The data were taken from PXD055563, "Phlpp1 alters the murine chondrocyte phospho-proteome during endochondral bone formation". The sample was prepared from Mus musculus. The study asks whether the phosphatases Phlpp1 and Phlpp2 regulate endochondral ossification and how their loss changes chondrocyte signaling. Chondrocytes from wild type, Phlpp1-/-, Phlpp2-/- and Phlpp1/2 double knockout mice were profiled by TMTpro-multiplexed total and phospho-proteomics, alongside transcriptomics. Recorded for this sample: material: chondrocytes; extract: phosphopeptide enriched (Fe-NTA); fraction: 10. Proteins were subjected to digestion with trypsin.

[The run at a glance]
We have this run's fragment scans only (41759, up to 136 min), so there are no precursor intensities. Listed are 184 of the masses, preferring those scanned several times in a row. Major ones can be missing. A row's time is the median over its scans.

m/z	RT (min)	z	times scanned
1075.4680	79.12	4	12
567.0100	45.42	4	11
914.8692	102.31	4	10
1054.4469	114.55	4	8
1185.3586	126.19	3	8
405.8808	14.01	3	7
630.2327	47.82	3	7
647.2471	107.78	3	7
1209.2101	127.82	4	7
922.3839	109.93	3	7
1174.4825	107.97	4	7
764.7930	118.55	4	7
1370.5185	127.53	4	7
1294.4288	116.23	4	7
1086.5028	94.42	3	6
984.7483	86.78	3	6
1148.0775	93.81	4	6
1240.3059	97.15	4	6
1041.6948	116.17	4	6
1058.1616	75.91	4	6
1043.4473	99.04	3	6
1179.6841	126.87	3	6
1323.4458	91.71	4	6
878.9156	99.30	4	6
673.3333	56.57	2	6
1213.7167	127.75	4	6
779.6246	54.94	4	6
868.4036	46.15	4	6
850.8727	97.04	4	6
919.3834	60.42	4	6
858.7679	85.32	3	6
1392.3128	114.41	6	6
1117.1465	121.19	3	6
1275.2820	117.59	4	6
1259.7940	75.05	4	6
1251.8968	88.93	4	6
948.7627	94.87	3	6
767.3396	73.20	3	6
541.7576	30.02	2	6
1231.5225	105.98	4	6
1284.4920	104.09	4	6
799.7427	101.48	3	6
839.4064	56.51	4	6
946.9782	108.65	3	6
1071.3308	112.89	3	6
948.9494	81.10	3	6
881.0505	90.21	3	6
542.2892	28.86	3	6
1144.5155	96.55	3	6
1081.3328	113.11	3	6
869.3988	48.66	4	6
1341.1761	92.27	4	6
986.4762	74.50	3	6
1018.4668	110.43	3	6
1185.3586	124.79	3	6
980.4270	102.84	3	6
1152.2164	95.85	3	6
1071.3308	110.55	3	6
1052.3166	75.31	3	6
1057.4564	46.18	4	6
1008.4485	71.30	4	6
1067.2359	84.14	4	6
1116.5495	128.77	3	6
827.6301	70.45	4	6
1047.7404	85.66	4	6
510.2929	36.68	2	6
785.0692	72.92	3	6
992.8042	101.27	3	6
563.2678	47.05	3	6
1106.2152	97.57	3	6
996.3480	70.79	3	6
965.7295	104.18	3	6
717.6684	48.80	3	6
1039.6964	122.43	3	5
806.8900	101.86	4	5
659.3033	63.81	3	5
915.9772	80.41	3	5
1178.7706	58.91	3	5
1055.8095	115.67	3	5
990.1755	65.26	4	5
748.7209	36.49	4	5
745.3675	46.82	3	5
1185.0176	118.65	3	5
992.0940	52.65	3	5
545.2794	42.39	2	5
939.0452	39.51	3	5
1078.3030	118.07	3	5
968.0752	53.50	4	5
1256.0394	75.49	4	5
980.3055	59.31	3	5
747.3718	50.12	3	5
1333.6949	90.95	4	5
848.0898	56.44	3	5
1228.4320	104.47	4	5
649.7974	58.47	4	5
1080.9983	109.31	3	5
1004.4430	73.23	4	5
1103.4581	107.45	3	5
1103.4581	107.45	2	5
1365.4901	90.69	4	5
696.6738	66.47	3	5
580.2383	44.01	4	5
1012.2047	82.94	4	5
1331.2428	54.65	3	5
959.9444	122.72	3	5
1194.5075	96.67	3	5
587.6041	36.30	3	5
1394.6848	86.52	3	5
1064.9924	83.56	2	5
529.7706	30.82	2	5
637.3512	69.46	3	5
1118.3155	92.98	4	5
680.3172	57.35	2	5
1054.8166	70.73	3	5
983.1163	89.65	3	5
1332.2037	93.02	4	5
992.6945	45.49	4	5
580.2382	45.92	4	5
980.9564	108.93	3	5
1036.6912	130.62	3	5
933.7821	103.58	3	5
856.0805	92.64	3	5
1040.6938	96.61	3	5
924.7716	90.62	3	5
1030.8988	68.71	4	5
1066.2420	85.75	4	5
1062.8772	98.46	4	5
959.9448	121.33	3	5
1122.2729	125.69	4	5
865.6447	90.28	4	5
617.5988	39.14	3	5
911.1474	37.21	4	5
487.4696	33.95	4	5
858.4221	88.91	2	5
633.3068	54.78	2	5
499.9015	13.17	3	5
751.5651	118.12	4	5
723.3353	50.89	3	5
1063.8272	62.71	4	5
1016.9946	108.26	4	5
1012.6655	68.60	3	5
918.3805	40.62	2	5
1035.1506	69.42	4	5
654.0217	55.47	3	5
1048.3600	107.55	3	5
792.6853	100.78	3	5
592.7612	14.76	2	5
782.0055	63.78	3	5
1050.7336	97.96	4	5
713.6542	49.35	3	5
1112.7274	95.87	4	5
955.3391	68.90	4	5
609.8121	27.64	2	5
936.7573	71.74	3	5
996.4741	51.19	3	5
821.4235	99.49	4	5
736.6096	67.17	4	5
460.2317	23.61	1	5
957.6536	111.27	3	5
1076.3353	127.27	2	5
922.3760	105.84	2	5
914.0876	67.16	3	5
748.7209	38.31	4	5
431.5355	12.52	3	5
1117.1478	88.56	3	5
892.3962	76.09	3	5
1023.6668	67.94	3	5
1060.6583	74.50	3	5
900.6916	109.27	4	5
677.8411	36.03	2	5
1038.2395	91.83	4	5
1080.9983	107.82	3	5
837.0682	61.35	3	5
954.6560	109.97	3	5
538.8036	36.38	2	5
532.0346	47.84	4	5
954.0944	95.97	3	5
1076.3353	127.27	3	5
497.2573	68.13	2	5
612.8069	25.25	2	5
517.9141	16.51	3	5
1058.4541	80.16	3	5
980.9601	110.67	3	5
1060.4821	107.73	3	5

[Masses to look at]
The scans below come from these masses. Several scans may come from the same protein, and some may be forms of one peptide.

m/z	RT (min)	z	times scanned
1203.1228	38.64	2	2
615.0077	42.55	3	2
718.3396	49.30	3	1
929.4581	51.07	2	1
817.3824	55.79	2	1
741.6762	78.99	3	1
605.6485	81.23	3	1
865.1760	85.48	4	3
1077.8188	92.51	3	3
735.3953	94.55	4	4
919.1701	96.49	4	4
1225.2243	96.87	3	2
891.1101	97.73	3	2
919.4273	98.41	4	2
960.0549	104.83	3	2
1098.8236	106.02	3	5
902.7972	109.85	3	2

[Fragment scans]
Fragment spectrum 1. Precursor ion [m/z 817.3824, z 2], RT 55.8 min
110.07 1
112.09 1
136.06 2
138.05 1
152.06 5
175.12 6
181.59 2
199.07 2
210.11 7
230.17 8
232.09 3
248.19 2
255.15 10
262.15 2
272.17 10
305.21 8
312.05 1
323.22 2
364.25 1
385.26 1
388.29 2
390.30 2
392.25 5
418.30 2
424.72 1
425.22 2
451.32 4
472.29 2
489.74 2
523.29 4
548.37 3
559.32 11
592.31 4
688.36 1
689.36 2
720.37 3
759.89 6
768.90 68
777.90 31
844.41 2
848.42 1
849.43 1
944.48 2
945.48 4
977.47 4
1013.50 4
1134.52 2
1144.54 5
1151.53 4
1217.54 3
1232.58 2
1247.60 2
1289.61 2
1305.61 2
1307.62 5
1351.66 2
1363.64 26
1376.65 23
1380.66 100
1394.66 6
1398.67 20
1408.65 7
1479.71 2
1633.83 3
Assigned peaks: 559.32: y5, 272.17: y2, 255.15: y2-17, 305.21: cleaved tag, 175.12: y1, 392.25: b1, 1144.54: y10-98, 592.31: b3-98, 1151.53: b8-98, 1013.50: y9-98, 977.47: b6-98, 523.29: b2, 720.37: b4-98, 472.29: y4, 944.48: y8, 385.26: y3, 364.25: a1, 688.36: y6, 112.09: imm. R-17, 849.43: b5-98 isotope, 848.42: b5-98
ID: [+304.2071]-SMS[+79.9663]QQESSIPR 99%
From: Claspin (Clspn, Q80YR7)

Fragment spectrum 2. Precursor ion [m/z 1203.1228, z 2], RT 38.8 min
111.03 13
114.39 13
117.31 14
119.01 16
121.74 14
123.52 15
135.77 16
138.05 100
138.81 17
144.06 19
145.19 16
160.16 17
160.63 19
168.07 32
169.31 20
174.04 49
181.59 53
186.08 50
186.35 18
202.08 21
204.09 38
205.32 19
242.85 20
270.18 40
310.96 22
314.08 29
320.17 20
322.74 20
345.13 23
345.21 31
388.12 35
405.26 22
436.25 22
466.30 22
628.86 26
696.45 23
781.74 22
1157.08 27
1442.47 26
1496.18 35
Assigned peaks: -
ID: no confident match

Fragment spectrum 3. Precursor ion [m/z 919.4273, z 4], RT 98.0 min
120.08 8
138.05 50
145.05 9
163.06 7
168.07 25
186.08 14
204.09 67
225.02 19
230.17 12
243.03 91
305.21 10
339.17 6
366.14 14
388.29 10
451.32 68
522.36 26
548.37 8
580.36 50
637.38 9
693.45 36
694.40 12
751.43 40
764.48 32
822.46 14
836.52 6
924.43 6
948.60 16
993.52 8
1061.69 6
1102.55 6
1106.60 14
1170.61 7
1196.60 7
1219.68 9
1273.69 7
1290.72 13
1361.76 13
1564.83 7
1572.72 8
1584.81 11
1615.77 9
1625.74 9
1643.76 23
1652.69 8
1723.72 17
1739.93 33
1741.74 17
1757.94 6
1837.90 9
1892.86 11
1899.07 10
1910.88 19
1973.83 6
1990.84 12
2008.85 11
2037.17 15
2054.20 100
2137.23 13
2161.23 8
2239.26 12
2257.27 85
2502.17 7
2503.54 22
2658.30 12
Assigned peaks: 451.32: y1, 751.43: y5, 522.36: y2, 1643.76: b12-98, 1741.74: b12, 1723.72: b12-18, 822.46: y6, 694.40: y4, 2008.85: b15-98, 305.21: cleaved tag, 637.38: y3, 120.08: imm. F, 1652.69: b11-18, 1572.72: b11-98, 924.43: b6-98
ID: [+304.2071]-SNS[+79.9663]FSDEREFSAPST[+79.9663]PTGTLEFAGGDAK[+304.2071] via the M+1 peak 25%; [+304.2071]-SNSFS[+79.9663]DEREFSAPST[+79.9663]PTGTLEFAGGDAK[+304.2071] via the M+1 peak 15%; [+304.2071]-SNS[+79.9663]FSDEREFSAPS[+79.9663]TPTGTLEFAGGDAK[+304.2071] via the M+1 peak 15%; [+304.2071]-S[+79.9663]NSFSDEREFSAPST[+79.9663]PTGTLEFAGGDAK[+304.2071] via the M+1 peak 10%
The doubt is over which residue is modified.
From: AHNAK nucleoprotein (Ahnak, E9Q616), if the peptide is right

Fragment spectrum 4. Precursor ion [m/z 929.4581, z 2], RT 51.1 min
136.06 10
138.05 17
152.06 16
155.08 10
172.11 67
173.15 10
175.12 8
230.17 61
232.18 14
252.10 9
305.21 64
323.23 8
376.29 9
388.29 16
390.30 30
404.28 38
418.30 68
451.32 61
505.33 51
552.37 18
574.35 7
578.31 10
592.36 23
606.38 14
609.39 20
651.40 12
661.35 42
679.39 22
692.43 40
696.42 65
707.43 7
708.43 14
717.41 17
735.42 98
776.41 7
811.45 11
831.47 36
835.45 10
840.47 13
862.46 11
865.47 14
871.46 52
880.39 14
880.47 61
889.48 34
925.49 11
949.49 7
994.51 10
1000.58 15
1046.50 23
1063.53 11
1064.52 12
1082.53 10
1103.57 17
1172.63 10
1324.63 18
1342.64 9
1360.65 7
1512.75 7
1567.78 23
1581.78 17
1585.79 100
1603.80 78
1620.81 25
Assigned peaks: 418.30: b1, 696.42: y4, 305.21: cleaved tag, 451.32: y1, 880.47: precursor-98(2+), 505.33: b2, 390.30: a1, 592.36: b3, 679.39: b4, 609.39: y3, 552.37: y2, 651.40: a4, 1064.52: b8-98, 925.49: y6, 811.45: y5, 835.45: b6-98, 994.51: y7-98, 1342.64: y11-98, 949.49: b7-98, 574.35: b3-18
ID: [+304.2071]-LSSSSS[+79.9663]NDSGTK[+304.2071] 65%; [+304.2071]-LSSSS[+79.9663]SNDSGTK[+304.2071] 30%
The doubt is over which residue is modified.
From: AHNAK nucleoprotein (Ahnak, E9Q616)

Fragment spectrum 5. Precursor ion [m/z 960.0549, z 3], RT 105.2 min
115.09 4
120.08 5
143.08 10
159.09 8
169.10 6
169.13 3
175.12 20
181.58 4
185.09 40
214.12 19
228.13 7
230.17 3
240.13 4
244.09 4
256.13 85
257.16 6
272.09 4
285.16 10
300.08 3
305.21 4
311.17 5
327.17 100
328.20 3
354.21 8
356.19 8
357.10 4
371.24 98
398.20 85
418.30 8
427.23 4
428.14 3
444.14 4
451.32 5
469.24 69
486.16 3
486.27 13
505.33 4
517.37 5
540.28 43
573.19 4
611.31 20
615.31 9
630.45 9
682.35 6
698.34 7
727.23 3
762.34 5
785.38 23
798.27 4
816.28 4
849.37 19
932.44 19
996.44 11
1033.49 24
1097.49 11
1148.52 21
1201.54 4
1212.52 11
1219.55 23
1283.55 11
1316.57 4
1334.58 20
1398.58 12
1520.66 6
Assigned peaks: 327.17: b4, 371.24: y3, 256.13: b3, 398.20: b5, 469.24: b6, 540.28: b7, 185.09: b2, 1033.49: y9-64, 1219.55: y11-64, 785.38: y7-64, 1148.52: y10-64, 175.12: y1, 611.31: b8, 1334.58: y12-64, 214.12: int AAA, 932.44: y8-64, 849.37: y7, 486.27: y4, 1398.58: y12, 1097.49: y9, 1212.52: y10, 996.44: y8, 1283.55: y11, 285.16: int AAAA, 143.08: int AA, 615.31: y5, 159.09: imm. W, 354.21: y3-17, 228.13: a3, 698.34: y6-64, 1520.66: y13-64, 682.35: b9, 257.16: y2-17, 120.08: imm. F, 762.34: y6, 115.09: int AA-28, 244.09: int AGD
ID: [+42.0106]-AAAAAAAAAAGDSDS[+79.9663]WDADTFSM[+15.9949]EDPVR 55%; [+42.0106]-AAAAAAAAAAGDS[+79.9663]DSWDADTFSM[+15.9949]EDPVR 40%
The doubt is over which residue is modified.
From: Eukaryotic translation initiation factor 3 subunit J-A (Eif3j1, Q3UGC7) (or a close relative)

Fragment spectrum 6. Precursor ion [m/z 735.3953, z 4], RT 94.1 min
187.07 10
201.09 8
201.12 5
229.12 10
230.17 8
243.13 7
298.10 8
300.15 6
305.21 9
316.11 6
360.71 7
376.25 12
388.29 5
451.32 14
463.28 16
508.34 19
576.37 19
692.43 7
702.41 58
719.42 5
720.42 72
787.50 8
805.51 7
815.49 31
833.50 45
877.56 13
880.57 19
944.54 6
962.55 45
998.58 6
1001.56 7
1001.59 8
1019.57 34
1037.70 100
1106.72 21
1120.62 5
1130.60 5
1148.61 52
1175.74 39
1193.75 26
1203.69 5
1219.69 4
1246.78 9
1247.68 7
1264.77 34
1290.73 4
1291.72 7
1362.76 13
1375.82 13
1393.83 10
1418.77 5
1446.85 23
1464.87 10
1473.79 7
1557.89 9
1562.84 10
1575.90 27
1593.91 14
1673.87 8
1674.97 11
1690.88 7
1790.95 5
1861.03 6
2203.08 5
Assigned peaks: 1037.70: y4, 720.42: b5, 702.41: b5-18, 1148.61: b9, 962.55: b7, 833.50: b6, 1019.57: b8, 815.49: b6-18, 1193.75: y6-98, 1106.72: y5-98, 576.37: b3, 508.34: y2, 463.28: b2, 451.32: y1, 1593.91: y10-98, 1362.76: y7, 376.25: b1, 1464.87: y9-98, 1393.83: y8-98, 1562.84: y9, 187.07: int EG, 229.12: int EV, 305.21: cleaved tag, 298.10: int EGE-18, 1673.87: y10-18, 201.09: int EA, 1291.72: y6, 1473.79: y8-18, 1001.56: b8-18, 692.43: a5, 1247.68: b10, 243.13: int LE, 805.51: a6, 316.11: int EGE, 944.54: b7-18, 300.15: int LEG, 1120.62: a9, 1130.60: b9-18, 201.12: int SL, 1790.95: y11, 1219.69: a10
ID: [+304.2071]-ASLGSLEGEVEAEASS[+79.9663]PK[+304.2071]GK[+304.2071] 95%
From: AHNAK nucleoprotein (Ahnak, E9Q616)

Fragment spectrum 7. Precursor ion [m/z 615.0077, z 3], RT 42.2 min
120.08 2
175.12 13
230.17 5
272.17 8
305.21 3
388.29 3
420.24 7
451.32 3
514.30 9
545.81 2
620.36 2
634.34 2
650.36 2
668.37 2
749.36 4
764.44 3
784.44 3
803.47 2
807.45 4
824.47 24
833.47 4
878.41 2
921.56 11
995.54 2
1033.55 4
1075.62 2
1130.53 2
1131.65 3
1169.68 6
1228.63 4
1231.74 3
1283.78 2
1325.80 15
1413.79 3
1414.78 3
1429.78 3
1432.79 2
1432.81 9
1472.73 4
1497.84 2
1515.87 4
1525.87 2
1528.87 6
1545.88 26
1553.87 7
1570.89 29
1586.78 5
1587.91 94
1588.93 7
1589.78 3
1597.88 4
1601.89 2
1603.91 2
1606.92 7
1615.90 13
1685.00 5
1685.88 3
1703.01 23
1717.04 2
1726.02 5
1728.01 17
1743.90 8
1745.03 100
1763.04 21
Assigned peaks: 824.47: y7, 1325.80: y9-98, 175.12: y1, 921.56: b3-98, 514.30: y4, 420.24: b1, 807.45: y7-17, 305.21: cleaved tag, 1231.74: b6-98
ID: [+304.2071]-DK[+304.2071]S[+79.9663]PGRPLER 90%
From: Citron Rho-interacting kinase (Cit, P49025)

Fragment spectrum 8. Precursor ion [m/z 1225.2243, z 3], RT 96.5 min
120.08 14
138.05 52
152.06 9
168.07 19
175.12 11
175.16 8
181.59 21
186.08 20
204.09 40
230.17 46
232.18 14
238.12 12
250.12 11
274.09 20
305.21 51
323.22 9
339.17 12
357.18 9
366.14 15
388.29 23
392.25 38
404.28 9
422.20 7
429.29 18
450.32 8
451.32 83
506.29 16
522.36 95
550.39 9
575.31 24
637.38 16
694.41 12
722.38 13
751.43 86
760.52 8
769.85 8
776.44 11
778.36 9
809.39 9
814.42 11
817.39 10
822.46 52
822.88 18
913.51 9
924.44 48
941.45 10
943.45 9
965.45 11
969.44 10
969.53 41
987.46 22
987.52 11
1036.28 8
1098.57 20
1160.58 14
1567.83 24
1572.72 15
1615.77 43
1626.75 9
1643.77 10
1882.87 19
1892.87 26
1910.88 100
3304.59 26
Assigned peaks: 522.36: y2, 751.43: y5, 451.32: y1, 822.46: y6, 305.21: cleaved tag, 924.44: b6-98, 969.53: y7, 392.25: b1, 575.31: b3-98, 1567.83: y13, 1098.57: y8, 506.29: b2, 637.38: y3, 1572.72: b11-98, 120.08: imm. F, 722.38: b4-98, 694.41: y4, 1643.77: b12-98, 357.18: int PTGT
ID: [+304.2071]-SNS[+79.9663]FSDEREFSAPST[+79.9663]PTGTLEFAGGDAK[+304.2071] 45%; [+304.2071]-SNS[+79.9663]FSDEREFSAPS[+79.9663]TPTGTLEFAGGDAK[+304.2071] 30%; [+304.2071]-SNSFS[+79.9663]DEREFSAPST[+79.9663]PTGTLEFAGGDAK[+304.2071] 10%; [+304.2071]-SNSFS[+79.9663]DEREFSAPS[+79.9663]TPTGTLEFAGGDAK[+304.2071] 10%
The doubt is over which residue is modified.
From: AHNAK nucleoprotein (Ahnak, E9Q616)

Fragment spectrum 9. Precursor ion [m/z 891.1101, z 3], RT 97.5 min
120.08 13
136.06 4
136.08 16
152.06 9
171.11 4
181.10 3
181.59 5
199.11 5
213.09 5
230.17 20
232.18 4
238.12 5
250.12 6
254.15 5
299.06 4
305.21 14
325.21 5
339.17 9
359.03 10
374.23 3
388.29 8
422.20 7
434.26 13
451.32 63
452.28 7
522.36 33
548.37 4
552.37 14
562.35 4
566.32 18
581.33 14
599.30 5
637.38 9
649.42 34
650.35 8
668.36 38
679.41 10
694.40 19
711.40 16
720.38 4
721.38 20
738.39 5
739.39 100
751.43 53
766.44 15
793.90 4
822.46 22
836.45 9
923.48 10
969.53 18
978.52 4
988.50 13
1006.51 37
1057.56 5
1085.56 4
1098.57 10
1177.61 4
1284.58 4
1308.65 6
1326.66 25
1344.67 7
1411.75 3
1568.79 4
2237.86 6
Assigned peaks: 739.39: b4, 451.32: y1, 751.43: y5, 668.36: b3, 1006.51: b7-98, 522.36: y2, 822.46: y6, 721.38: b4-18, 694.40: y4, 969.53: y7, 711.40: a4, 305.21: cleaved tag, 581.33: b2, 120.08: imm. F, 434.26: b1, 1098.57: y8, 923.48: b6, 637.38: y3, 836.45: b5, 650.35: b3-18, 599.30: int PTGTLE, 199.11: int PT, 171.11: int PT-28, 1284.58: b9-18, 181.10: int PT-18
ID: [+304.2071]-EFSAPST[+79.9663]PTGTLEFAGGDAK[+304.2071] 95%
From: AHNAK nucleoprotein (Ahnak, E9Q616)

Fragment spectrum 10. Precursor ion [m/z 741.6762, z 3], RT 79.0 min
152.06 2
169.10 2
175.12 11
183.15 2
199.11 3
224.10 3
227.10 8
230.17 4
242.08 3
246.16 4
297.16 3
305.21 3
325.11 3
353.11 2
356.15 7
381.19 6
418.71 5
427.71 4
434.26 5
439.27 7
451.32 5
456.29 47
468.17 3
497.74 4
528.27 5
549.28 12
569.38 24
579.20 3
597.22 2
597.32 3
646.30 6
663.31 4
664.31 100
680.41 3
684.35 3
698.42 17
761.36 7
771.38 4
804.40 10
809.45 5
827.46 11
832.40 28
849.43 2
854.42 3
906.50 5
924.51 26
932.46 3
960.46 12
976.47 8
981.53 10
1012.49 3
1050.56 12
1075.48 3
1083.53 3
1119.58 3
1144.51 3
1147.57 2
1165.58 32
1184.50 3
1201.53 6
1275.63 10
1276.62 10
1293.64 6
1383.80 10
Assigned peaks: 664.31: b3, 456.29: y4, 1165.58: y11-98, 832.40: b5, 924.51: y8, 569.38: y5, 698.42: y6, 1050.56: y10-98, 960.46: b6, 549.28: b2, 827.46: y7, 175.12: y1, 981.53: y9, 804.40: a5, 227.10: int PE, 761.36: b4, 356.15: int PEE, 439.27: y4-17, 646.30: b3-18, 1293.64: y12-98, 1201.53: b9-98, 809.45: y7-18, 434.26: b1, 906.50: y8-18, 246.16: y2, 305.21: cleaved tag, 680.41: y6-18, 1075.48: b7, 199.11: int PE-28, 297.16: int PAQ, 932.46: a6, 1144.51: b8-98, 169.10: int PA
ID: [+304.2071]-EDDPAQDS[+79.9663]GPEELPLAR 99%
From: Retinoblastoma-associated protein (Rb1, P13405)

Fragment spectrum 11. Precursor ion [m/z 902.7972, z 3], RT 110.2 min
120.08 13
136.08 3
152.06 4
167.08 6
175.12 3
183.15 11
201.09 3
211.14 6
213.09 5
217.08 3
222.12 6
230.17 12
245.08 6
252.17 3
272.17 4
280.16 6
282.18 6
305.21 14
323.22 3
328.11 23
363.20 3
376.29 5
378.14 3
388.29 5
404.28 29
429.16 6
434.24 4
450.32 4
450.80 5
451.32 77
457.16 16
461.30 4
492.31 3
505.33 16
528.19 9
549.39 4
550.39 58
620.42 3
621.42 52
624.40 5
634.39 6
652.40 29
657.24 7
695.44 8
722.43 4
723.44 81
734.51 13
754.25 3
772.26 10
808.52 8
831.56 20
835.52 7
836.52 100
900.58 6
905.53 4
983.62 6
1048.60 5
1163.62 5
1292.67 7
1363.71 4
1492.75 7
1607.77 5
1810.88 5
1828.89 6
Assigned peaks: 836.52: b5, 723.44: b4, 451.32: y1, 550.39: y2, 621.42: y3, 652.40: b3, 404.28: b1, 328.11: int PDD, 831.56: y5, 505.33: b2, 457.16: int PDDE, 305.21: cleaved tag, 734.51: y4, 120.08: imm. F, 183.15: int LP-28, 528.19: int PDDEA, 808.52: a5, 695.44: a4, 1292.67: b9, 1492.75: b11, 657.24: int PDDEAE, 282.18: int ALP, 211.14: int LP, 900.58: y6-98, 634.39: b3-18, 245.08: int DE, 624.40: a3, 1607.77: b12, 213.09: int PD, 376.29: a1, 1163.62: b8, 1048.60: b7, 450.80: y6-98(2+), 1363.71: b10, 378.14: int S[+79.9663]PL, 201.09: int EA, 217.08: int DT
ID: [+304.2071]-VTFALPDDEAEDTS[+79.9663]PLAVK[+304.2071] 98%
From: U3 small nucleolar ribonucleoprotein protein MPP10 (Mphosph10, Q810V0)

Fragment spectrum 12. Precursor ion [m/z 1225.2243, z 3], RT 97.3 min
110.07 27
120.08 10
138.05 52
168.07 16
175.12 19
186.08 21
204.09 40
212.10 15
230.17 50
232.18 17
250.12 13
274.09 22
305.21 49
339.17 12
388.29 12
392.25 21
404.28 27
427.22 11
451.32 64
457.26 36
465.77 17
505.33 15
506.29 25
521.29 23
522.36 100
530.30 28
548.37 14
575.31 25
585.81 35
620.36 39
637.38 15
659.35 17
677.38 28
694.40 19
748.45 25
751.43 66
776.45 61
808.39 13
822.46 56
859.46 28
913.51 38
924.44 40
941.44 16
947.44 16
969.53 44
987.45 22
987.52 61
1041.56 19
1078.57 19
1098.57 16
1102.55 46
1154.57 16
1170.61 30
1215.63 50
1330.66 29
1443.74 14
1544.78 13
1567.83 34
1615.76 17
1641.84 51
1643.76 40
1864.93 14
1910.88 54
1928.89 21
Assigned peaks: 522.36: y2, 751.43: y5, 451.32: y1, 822.46: y6, 305.21: cleaved tag, 969.53: y7, 1643.76: b12-98, 924.44: b6-98, 620.36: y3-17, 1567.83: y13, 677.38: y4-17, 575.31: b3-98, 506.29: b2, 392.25: b1, 694.40: y4, 1098.57: y8, 637.38: y3, 505.33: y2-17, 120.08: imm. F
ID: [+304.2071]-SNS[+79.9663]FSDEREFSAPST[+79.9663]PTGTLEFAGGDAK[+304.2071] 35%; [+304.2071]-SNS[+79.9663]FSDEREFSAPS[+79.9663]TPTGTLEFAGGDAK[+304.2071] 20%; [+304.2071]-SNS[+79.9663]FSDEREFSAPSTPT[+79.9663]GTLEFAGGDAK[+304.2071] 10%; [+304.2071]-SNSFS[+79.9663]DEREFSAPST[+79.9663]PTGTLEFAGGDAK[+304.2071] 10%
The doubt is over which residue is modified.
From: AHNAK nucleoprotein (Ahnak, E9Q616), if the peptide is right

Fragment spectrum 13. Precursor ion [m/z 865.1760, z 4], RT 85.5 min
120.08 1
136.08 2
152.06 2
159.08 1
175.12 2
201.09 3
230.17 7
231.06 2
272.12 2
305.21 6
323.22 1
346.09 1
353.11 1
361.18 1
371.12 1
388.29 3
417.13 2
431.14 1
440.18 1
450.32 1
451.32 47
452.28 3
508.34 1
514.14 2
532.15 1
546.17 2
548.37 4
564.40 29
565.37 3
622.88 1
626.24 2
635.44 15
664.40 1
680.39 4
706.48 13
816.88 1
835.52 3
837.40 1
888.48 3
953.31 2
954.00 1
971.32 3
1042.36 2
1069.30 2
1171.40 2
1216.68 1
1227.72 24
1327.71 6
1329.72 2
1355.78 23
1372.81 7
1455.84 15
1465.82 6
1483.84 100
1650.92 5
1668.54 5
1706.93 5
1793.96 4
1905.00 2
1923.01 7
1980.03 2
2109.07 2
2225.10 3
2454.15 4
Assigned peaks: 1483.84: b7, 451.32: y1, 564.40: y2, 1227.72: b5, 1355.78: b6, 635.44: y3, 1455.84: a7, 706.48: y4, 1923.01: b12-98, 305.21: cleaved tag, 1465.82: b7-18, 1706.93: b10-98, 680.39: b3, 1793.96: b11-98, 2454.15: b17-98, 835.52: y5, 452.28: b1, 565.37: b2, 201.09: int AE, 1980.03: b13-98, 417.13: int GEDD, 2109.07: b14-98, 231.06: int DD, 272.12: int AEA, 346.09: int DDD, 120.08: imm. F, 431.14: int EGED
ID: [+304.2071]-FIDK[+304.2071]DQQPS[+79.9663]GSEGEDDDAEAALK[+304.2071] 70%; [+304.2071]-FIDK[+304.2071]DQQPSGS[+79.9663]EGEDDDAEAALK[+304.2071] 30%
The doubt is over which residue is modified.
From: THUMP domain-containing protein 1 (Thumpd1, Q99J36)

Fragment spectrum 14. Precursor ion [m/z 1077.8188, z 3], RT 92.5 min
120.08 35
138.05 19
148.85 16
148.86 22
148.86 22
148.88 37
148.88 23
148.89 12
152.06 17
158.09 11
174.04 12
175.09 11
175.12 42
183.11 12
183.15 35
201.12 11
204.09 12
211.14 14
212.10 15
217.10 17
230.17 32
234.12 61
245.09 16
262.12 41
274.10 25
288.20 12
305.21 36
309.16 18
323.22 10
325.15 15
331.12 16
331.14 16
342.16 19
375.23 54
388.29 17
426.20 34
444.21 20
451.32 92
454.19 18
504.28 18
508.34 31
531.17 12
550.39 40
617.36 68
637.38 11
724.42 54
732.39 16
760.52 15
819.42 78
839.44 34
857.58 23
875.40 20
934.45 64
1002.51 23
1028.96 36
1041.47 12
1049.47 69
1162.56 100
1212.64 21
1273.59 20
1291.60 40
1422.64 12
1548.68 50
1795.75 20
Assigned peaks: -
ID: no peptide assigned

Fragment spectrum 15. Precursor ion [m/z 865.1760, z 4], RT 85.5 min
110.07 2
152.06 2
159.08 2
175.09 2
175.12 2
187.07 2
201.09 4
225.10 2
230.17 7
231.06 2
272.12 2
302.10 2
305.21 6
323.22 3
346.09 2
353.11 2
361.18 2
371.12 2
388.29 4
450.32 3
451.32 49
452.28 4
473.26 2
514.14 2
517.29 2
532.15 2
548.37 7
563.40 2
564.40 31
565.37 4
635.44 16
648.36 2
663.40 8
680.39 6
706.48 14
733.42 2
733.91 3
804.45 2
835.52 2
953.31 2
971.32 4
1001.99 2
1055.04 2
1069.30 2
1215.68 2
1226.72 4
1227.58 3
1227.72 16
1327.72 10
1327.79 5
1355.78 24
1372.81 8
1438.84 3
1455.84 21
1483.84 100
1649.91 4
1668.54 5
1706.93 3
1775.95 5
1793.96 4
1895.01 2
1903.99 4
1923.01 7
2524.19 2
Assigned peaks: 1483.84: b7, 451.32: y1, 564.40: y2, 1355.78: b6, 1455.84: a7, 1227.72: b5, 635.44: y3, 706.48: y4, 1923.01: b12-98, 305.21: cleaved tag, 680.39: b3, 1327.79: a6, 1793.96: b11-98, 1649.91: b9-98, 565.37: b2, 452.28: b1, 201.09: int AE, 1706.93: b10-98, 1227.58: b17-98(2+), 733.91: b7-17(2+), 187.07: int EG, 346.09: int DDD, 231.06: int DD, 733.42: b7-18(2+), 272.12: int AEA, 835.52: y5, 1001.99: b12-18(2+), 159.08: int EG-28, 302.10: int GED, 1055.04: b14-98(2+), 804.45: int K[+304.2071]DQQ
ID: [+304.2071]-FIDK[+304.2071]DQQPS[+79.9663]GSEGEDDDAEAALK[+304.2071] 75%; [+304.2071]-FIDK[+304.2071]DQQPSGS[+79.9663]EGEDDDAEAALK[+304.2071] 25%
The doubt is over which residue is modified.
From: THUMP domain-containing protein 1 (Thumpd1, Q99J36)

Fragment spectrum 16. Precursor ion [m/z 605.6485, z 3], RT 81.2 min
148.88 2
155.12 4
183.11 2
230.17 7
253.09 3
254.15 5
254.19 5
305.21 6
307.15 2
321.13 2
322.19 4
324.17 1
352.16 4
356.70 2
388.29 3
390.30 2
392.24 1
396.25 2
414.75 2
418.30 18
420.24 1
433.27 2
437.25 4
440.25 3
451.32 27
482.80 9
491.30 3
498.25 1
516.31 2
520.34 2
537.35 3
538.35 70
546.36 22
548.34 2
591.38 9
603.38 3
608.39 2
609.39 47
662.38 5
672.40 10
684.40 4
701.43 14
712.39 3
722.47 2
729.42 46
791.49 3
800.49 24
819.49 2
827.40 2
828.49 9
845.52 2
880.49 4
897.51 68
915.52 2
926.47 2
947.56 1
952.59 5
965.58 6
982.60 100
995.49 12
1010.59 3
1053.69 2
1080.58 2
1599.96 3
Assigned peaks: 538.35: y2, 609.39: y3, 729.42: b5-98, 451.32: y1, 546.36: b2, 418.30: b1, 995.49: b7-98, 672.40: b4-98, 591.38: y3-18, 828.49: b6-98, 305.21: cleaved tag, 791.49: y5-98, 603.38: b3, 520.34: y2-18, 390.30: a1, 722.47: y4, 926.47: b6, 396.25: y5-98(2+), 827.40: b5
ID: [+304.2071]-LQGS[+79.9663]GVS[+79.9663]LASK[+304.2071] 99%
From: AHNAK nucleoprotein (Ahnak, E9Q616)

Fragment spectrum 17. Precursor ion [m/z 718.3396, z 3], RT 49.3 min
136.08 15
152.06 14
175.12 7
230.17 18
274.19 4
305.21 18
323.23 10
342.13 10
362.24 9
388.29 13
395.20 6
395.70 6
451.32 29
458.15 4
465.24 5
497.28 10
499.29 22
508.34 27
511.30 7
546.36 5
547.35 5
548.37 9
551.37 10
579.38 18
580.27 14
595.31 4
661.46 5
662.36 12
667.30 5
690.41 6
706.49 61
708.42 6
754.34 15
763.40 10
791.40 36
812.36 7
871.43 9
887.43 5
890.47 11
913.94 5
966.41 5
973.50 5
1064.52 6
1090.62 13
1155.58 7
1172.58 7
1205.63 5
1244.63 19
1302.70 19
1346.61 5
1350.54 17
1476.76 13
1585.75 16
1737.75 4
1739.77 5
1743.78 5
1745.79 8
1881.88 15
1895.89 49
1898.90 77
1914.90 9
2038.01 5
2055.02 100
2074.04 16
Assigned peaks: 791.40: b4, 451.32: y1, 508.34: y2, 499.29: b2, 579.38: y3, 305.21: cleaved tag, 136.08: imm. Y, 662.36: b3, 890.47: b5, 763.40: a4, 362.24: b1, 708.42: y4, 1064.52: y8-98, 690.41: y4-18, 973.50: b6-18
ID: [+304.2071]-GHYEVTGS[+79.9663]DDEAGK[+304.2071] 80%; [+304.2071]-GHYEVT[+79.9663]GSDDEAGK[+304.2071] 15%
The doubt is over which residue is modified.
From: AHNAK nucleoprotein (Ahnak, E9Q616)

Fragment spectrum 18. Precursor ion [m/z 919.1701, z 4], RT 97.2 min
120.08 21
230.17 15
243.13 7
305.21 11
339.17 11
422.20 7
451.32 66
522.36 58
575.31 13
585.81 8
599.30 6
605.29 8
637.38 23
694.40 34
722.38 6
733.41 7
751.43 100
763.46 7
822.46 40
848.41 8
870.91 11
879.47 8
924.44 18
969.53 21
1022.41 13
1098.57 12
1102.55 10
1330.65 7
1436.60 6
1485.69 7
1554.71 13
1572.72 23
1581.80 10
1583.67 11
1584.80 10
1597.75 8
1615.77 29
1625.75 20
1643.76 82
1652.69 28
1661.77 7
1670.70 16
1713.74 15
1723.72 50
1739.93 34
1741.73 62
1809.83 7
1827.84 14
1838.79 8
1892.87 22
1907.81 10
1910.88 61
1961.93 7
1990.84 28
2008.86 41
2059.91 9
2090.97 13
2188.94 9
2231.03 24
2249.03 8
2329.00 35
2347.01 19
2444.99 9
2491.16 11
Assigned peaks: 751.43: y5, 1643.76: b12-98, 451.32: y1, 1741.73: b12, 522.36: y2, 1723.72: b12-18, 2008.86: b15-98, 822.46: y6, 694.40: y4, 1652.69: b11-18, 637.38: y3, 1572.72: b11-98, 969.53: y7, 120.08: imm. F, 924.44: b6-98, 1670.70: b11, 1713.74: a12, 1827.84: b14-98, 575.31: b3-98, 1022.41: b6, 1098.57: y8, 870.91: b13-98(2+), 305.21: cleaved tag, 1583.67: b10, 1907.81: b14-18, 2444.99: b19-18, 1838.79: b13, 605.29: b8-98(2+), 1485.69: b10-98, 243.13: int LE, 733.41: y5-18, 722.38: b4-98, 599.30: int PTGTLE, 1436.60: b9
ID: [+304.2071]-SNS[+79.9663]FSDEREFSAPST[+79.9663]PTGTLEFAGGDAK[+304.2071] 40%; [+304.2071]-SNS[+79.9663]FSDEREFSAPS[+79.9663]TPTGTLEFAGGDAK[+304.2071] 20%; [+304.2071]-S[+79.9663]NSFSDEREFSAPST[+79.9663]PTGTLEFAGGDAK[+304.2071] 15%; [+304.2071]-S[+79.9663]NSFSDEREFSAPS[+79.9663]TPTGTLEFAGGDAK[+304.2071] 5%
The doubt is over which residue is modified.
From: AHNAK nucleoprotein (Ahnak, E9Q616), if the peptide is right

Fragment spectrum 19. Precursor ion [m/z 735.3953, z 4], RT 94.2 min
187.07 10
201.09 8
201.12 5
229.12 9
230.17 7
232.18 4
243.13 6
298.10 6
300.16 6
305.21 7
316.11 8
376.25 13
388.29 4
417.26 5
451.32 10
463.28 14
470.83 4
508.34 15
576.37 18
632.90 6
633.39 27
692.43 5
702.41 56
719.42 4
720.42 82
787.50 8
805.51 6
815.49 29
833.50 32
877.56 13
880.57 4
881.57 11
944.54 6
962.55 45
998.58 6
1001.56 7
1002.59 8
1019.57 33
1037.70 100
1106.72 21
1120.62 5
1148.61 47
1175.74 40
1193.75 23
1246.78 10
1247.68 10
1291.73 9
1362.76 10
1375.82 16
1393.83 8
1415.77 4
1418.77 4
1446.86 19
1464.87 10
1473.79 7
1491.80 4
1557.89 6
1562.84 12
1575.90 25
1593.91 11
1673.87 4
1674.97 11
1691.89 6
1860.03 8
Same precursor as scan 6 and at about the same time. Recurring here: that scan's b9, b10, y1, y2, y4, y6, y7 and y9.
Assigned peaks: 1037.70: y4, 720.42: b5, 702.41: b5-18, 1148.61: b9, 962.55: b7, 1019.57: b8, 833.50: b6, 815.49: b6-18, 633.39: b4, 1193.75: y6-98, 1106.72: y5-98, 576.37: b3, 508.34: y2, 463.28: b2, 376.25: b1, 1562.84: y9, 1593.91: y10-98, 451.32: y1, 187.07: int EG, 1247.68: b10, 1362.76: y7, 1464.87: y9-98, 1291.73: y6, 229.12: int EV, 1393.83: y8-98, 316.11: int EGE, 201.09: int EA, 1001.56: b8-18, 305.21: cleaved tag, 1473.79: y8-18, 300.16: int LEG, 805.51: a6, 298.10: int EGE-18, 243.13: int LE, 632.90: y7-98(2+), 944.54: b7-18, 1691.89: y10, 1120.62: a9, 201.12: int SL, 692.43: a5, 1491.80: y8, 470.83: y3(2+), 1673.87: y10-18
ID: [+304.2071]-ASLGSLEGEVEAEASS[+79.9663]PK[+304.2071]GK[+304.2071] 95%
From: AHNAK nucleoprotein (Ahnak, E9Q616)

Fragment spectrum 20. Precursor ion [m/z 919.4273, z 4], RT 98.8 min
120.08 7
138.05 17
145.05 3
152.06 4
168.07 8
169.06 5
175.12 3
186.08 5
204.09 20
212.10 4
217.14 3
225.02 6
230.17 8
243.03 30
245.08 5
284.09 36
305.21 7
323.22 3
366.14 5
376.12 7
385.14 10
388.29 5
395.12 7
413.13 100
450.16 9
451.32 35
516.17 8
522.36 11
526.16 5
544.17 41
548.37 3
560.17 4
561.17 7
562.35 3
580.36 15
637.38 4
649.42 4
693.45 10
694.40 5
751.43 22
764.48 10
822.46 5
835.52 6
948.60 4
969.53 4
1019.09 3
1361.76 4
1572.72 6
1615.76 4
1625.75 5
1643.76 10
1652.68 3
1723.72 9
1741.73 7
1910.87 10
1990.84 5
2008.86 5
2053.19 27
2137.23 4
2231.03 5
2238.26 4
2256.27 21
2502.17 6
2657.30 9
Assigned peaks: 451.32: y1, 751.43: y5, 522.36: y2, 1643.76: b12-98, 1723.72: b12-18, 120.08: imm. F, 305.21: cleaved tag, 1741.73: b12, 1572.72: b11-98, 822.46: y6, 2008.86: b15-98, 694.40: y4, 969.53: y7, 637.38: y3, 1652.68: b11-18
ID: [+304.2071]-SNS[+79.9663]FSDEREFSAPST[+79.9663]PTGTLEFAGGDAK[+304.2071] via the M+1 peak 15%; [+304.2071]-S[+79.9663]NSFSDEREFSAPST[+79.9663]PTGTLEFAGGDAK[+304.2071] via the M+1 peak 15%; [+304.2071]-SNS[+79.9663]FSDEREFSAPS[+79.9663]TPTGTLEFAGGDAK[+304.2071] via the M+1 peak 15%; [+304.2071]-SNSFS[+79.9663]DEREFSAPST[+79.9663]PTGTLEFAGGDAK[+304.2071] via the M+1 peak 10%
The doubt is over which residue is modified.
From: AHNAK nucleoprotein (Ahnak, E9Q616), if the peptide is right

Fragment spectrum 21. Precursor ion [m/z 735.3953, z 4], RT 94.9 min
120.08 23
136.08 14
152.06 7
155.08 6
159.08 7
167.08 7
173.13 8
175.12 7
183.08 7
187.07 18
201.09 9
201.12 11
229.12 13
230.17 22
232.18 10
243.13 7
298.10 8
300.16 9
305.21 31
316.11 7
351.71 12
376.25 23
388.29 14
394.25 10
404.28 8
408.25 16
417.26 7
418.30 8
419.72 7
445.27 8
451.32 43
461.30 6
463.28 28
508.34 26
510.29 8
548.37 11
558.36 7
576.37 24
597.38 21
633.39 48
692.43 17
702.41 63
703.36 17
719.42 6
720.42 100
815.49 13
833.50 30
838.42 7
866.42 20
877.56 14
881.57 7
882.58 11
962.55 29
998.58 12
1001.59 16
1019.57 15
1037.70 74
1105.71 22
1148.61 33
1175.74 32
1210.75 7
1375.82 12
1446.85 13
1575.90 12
Same precursor as scan 6. Shared peaks include that scan's b5, b6, b7, b8, b9, y1, y2 and y4.
Assigned peaks: 720.42: b5, 1037.70: y4, 702.41: b5-18, 633.39: b4, 451.32: y1, 1148.61: b9, 305.21: cleaved tag, 833.50: b6, 962.55: b7, 463.28: b2, 508.34: y2, 576.37: b3, 376.25: b1, 597.38: y6-98(2+), 187.07: int EG, 692.43: a5, 1019.57: b8, 229.12: int EV, 815.49: b6-18, 548.37: a3, 201.12: int SL, 201.09: int EA, 300.16: int LEG, 173.13: int SL-28, 298.10: int EGE-18, 445.27: b2-18, 159.08: int AS, 243.13: int LE, 316.11: int EGE, 183.08: int EA-18, 558.36: b3-18
ID: [+304.2071]-ASLGSLEGEVEAEASS[+79.9663]PK[+304.2071]GK[+304.2071] 80%; [+304.2071]-ASLGSLEGEVEAEAS[+79.9663]SPK[+304.2071]GK[+304.2071] 15%
The doubt is over which residue is modified.
From: AHNAK nucleoprotein (Ahnak, E9Q616)

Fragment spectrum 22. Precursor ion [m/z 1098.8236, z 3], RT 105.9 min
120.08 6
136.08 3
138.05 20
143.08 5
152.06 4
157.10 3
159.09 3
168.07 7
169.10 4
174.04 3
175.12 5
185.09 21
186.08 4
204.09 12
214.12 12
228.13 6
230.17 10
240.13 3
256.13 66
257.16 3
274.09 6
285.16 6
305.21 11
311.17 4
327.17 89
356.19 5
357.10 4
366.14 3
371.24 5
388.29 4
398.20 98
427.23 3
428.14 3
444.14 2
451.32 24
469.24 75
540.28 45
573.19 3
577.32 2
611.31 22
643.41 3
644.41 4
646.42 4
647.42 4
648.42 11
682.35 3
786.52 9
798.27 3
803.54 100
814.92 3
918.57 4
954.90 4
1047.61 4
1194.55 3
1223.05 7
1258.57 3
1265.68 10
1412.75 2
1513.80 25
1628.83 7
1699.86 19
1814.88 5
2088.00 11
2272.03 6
Assigned peaks: 803.54: y4, 398.20: b5, 327.17: b4, 469.24: b6, 256.13: b3, 540.28: b7, 1513.80: y10, 451.32: y1, 611.31: b8, 185.09: b2, 1699.86: y12, 214.12: int AAA, 305.21: cleaved tag, 2088.00: y15, 1265.68: y8, 786.52: y4-17, 1628.83: y11, 285.16: int AAAA, 120.08: imm. F, 2272.03: y17-98, 228.13: a3, 1814.88: y13, 143.08: int AA, 918.57: y5, 1047.61: y6, 682.35: b9, 814.92: y11(2+), 157.10: a2, 159.09: imm. W, 1412.75: y9
ID: [+42.0106]-AAAAAAAAAAGDS[+79.9663]DSWDADTFSMEDPVRK[+304.2071] 80%; [+42.0106]-AAAAAAAAAAGDSDS[+79.9663]WDADTFSMEDPVRK[+304.2071] 20%
The doubt is over which residue is modified.
From: Eukaryotic translation initiation factor 3 subunit J-A (Eif3j1, Q3UGC7) (or a close relative)

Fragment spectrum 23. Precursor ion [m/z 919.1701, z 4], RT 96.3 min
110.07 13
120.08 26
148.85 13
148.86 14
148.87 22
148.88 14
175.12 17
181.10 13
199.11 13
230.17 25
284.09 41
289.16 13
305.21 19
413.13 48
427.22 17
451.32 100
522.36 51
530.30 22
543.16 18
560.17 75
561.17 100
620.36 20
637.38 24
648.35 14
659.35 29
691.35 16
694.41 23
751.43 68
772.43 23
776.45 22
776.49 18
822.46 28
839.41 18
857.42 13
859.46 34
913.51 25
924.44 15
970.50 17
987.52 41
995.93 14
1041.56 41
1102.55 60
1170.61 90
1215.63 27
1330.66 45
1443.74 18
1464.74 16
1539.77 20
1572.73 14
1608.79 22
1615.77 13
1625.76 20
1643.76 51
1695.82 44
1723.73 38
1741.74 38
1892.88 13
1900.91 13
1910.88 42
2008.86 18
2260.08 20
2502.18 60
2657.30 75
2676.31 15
Assigned peaks: 451.32: y1, 751.43: y5, 522.36: y2, 1643.76: b12-98, 1741.74: b12, 1723.73: b12-18, 822.46: y6, 120.08: imm. F, 637.38: y3, 694.41: y4, 620.36: y3-17, 305.21: cleaved tag, 2008.86: b15-98, 924.44: b6-98, 1572.73: b11-98
ID: [+304.2071]-SNS[+79.9663]FSDEREFSAPST[+79.9663]PTGTLEFAGGDAK[+304.2071] 30%; [+304.2071]-SNS[+79.9663]FSDEREFSAPS[+79.9663]TPTGTLEFAGGDAK[+304.2071] 20%; [+304.2071]-SNSFS[+79.9663]DEREFSAPST[+79.9663]PTGTLEFAGGDAK[+304.2071] 10%; [+304.2071]-SNSFS[+79.9663]DEREFSAPS[+79.9663]TPTGTLEFAGGDAK[+304.2071] 5%
The doubt is over which residue is modified.
From: AHNAK nucleoprotein (Ahnak, E9Q616), if the peptide is right

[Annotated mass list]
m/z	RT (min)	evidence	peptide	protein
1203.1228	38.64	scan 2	unassigned	-
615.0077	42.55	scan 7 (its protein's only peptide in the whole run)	[+304.2071]-DK[+304.2071]S[+79.9663]PGRPLER	Cit (rests on one peptide)
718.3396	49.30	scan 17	[+304.2071]-GHYEVTGS[+79.9663]DDEAGK[+304.2071] (site uncertain)	Ahnak
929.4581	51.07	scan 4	[+304.2071]-LSSSSS[+79.9663]NDSGTK[+304.2071] (site uncertain)	Ahnak
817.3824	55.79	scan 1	[+304.2071]-SMS[+79.9663]QQESSIPR	Clspn
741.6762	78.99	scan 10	[+304.2071]-EDDPAQDS[+79.9663]GPEELPLAR	Rb1
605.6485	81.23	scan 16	[+304.2071]-LQGS[+79.9663]GVS[+79.9663]LASK[+304.2071]	Ahnak
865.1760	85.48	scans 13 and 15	[+304.2071]-FIDK[+304.2071]DQQPS[+79.9663]GSEGEDDDAEAALK[+304.2071] (site uncertain)	Thumpd1
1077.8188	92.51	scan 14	unassigned	-
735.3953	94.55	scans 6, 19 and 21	[+304.2071]-ASLGSLEGEVEAEASS[+79.9663]PK[+304.2071]GK[+304.2071]	Ahnak
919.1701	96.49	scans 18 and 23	[+304.2071]-SNS[+79.9663]FSDEREFSAPST[+79.9663]PTGTLEFAGGDAK[+304.2071] (only a guess)	Ahnak, if the peptide is right
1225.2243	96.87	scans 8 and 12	[+304.2071]-SNS[+79.9663]FSDEREFSAPST[+79.9663]PTGTLEFAGGDAK[+304.2071] (site uncertain)	Ahnak
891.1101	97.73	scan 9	[+304.2071]-EFSAPST[+79.9663]PTGTLEFAGGDAK[+304.2071]	Ahnak
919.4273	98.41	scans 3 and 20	[+304.2071]-SNS[+79.9663]FSDEREFSAPST[+79.9663]PTGTLEFAGGDAK[+304.2071] via the M+1 peak (only a guess)	Ahnak, if the peptide is right
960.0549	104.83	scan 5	[+42.0106]-AAAAAAAAAAGDSDS[+79.9663]WDADTFSM[+15.9949]EDPVR (site uncertain)	Eif3j1 (or a close relative)
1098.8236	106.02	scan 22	[+42.0106]-AAAAAAAAAAGDS[+79.9663]DSWDADTFSMEDPVRK[+304.2071] (site uncertain)	Eif3j1 (or a close relative)
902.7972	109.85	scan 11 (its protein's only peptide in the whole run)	[+304.2071]-VTFALPDDEAEDTS[+79.9663]PLAVK[+304.2071]	Mphosph10 (rests on one peptide)

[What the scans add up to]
- Scans 4, 6, 8, 9, 16, 17, 19 and 21: 6 peptides of AHNAK nucleoprotein (Ahnak, E9Q616). These scans cover residues 5521-5540, 5553-5580, 5600-5624 and 5628-5639 of its 5656 residues. Scans 3, 12, 18, 20 and 23 may belong here too.
- Scans 5 and 22: 2 peptides of Eukaryotic translation initiation factor 3 subunit J-A (Eif3j1, Q3UGC7). These scans cover residues 2-30 of its 261 residues. Each could also come from a close relative.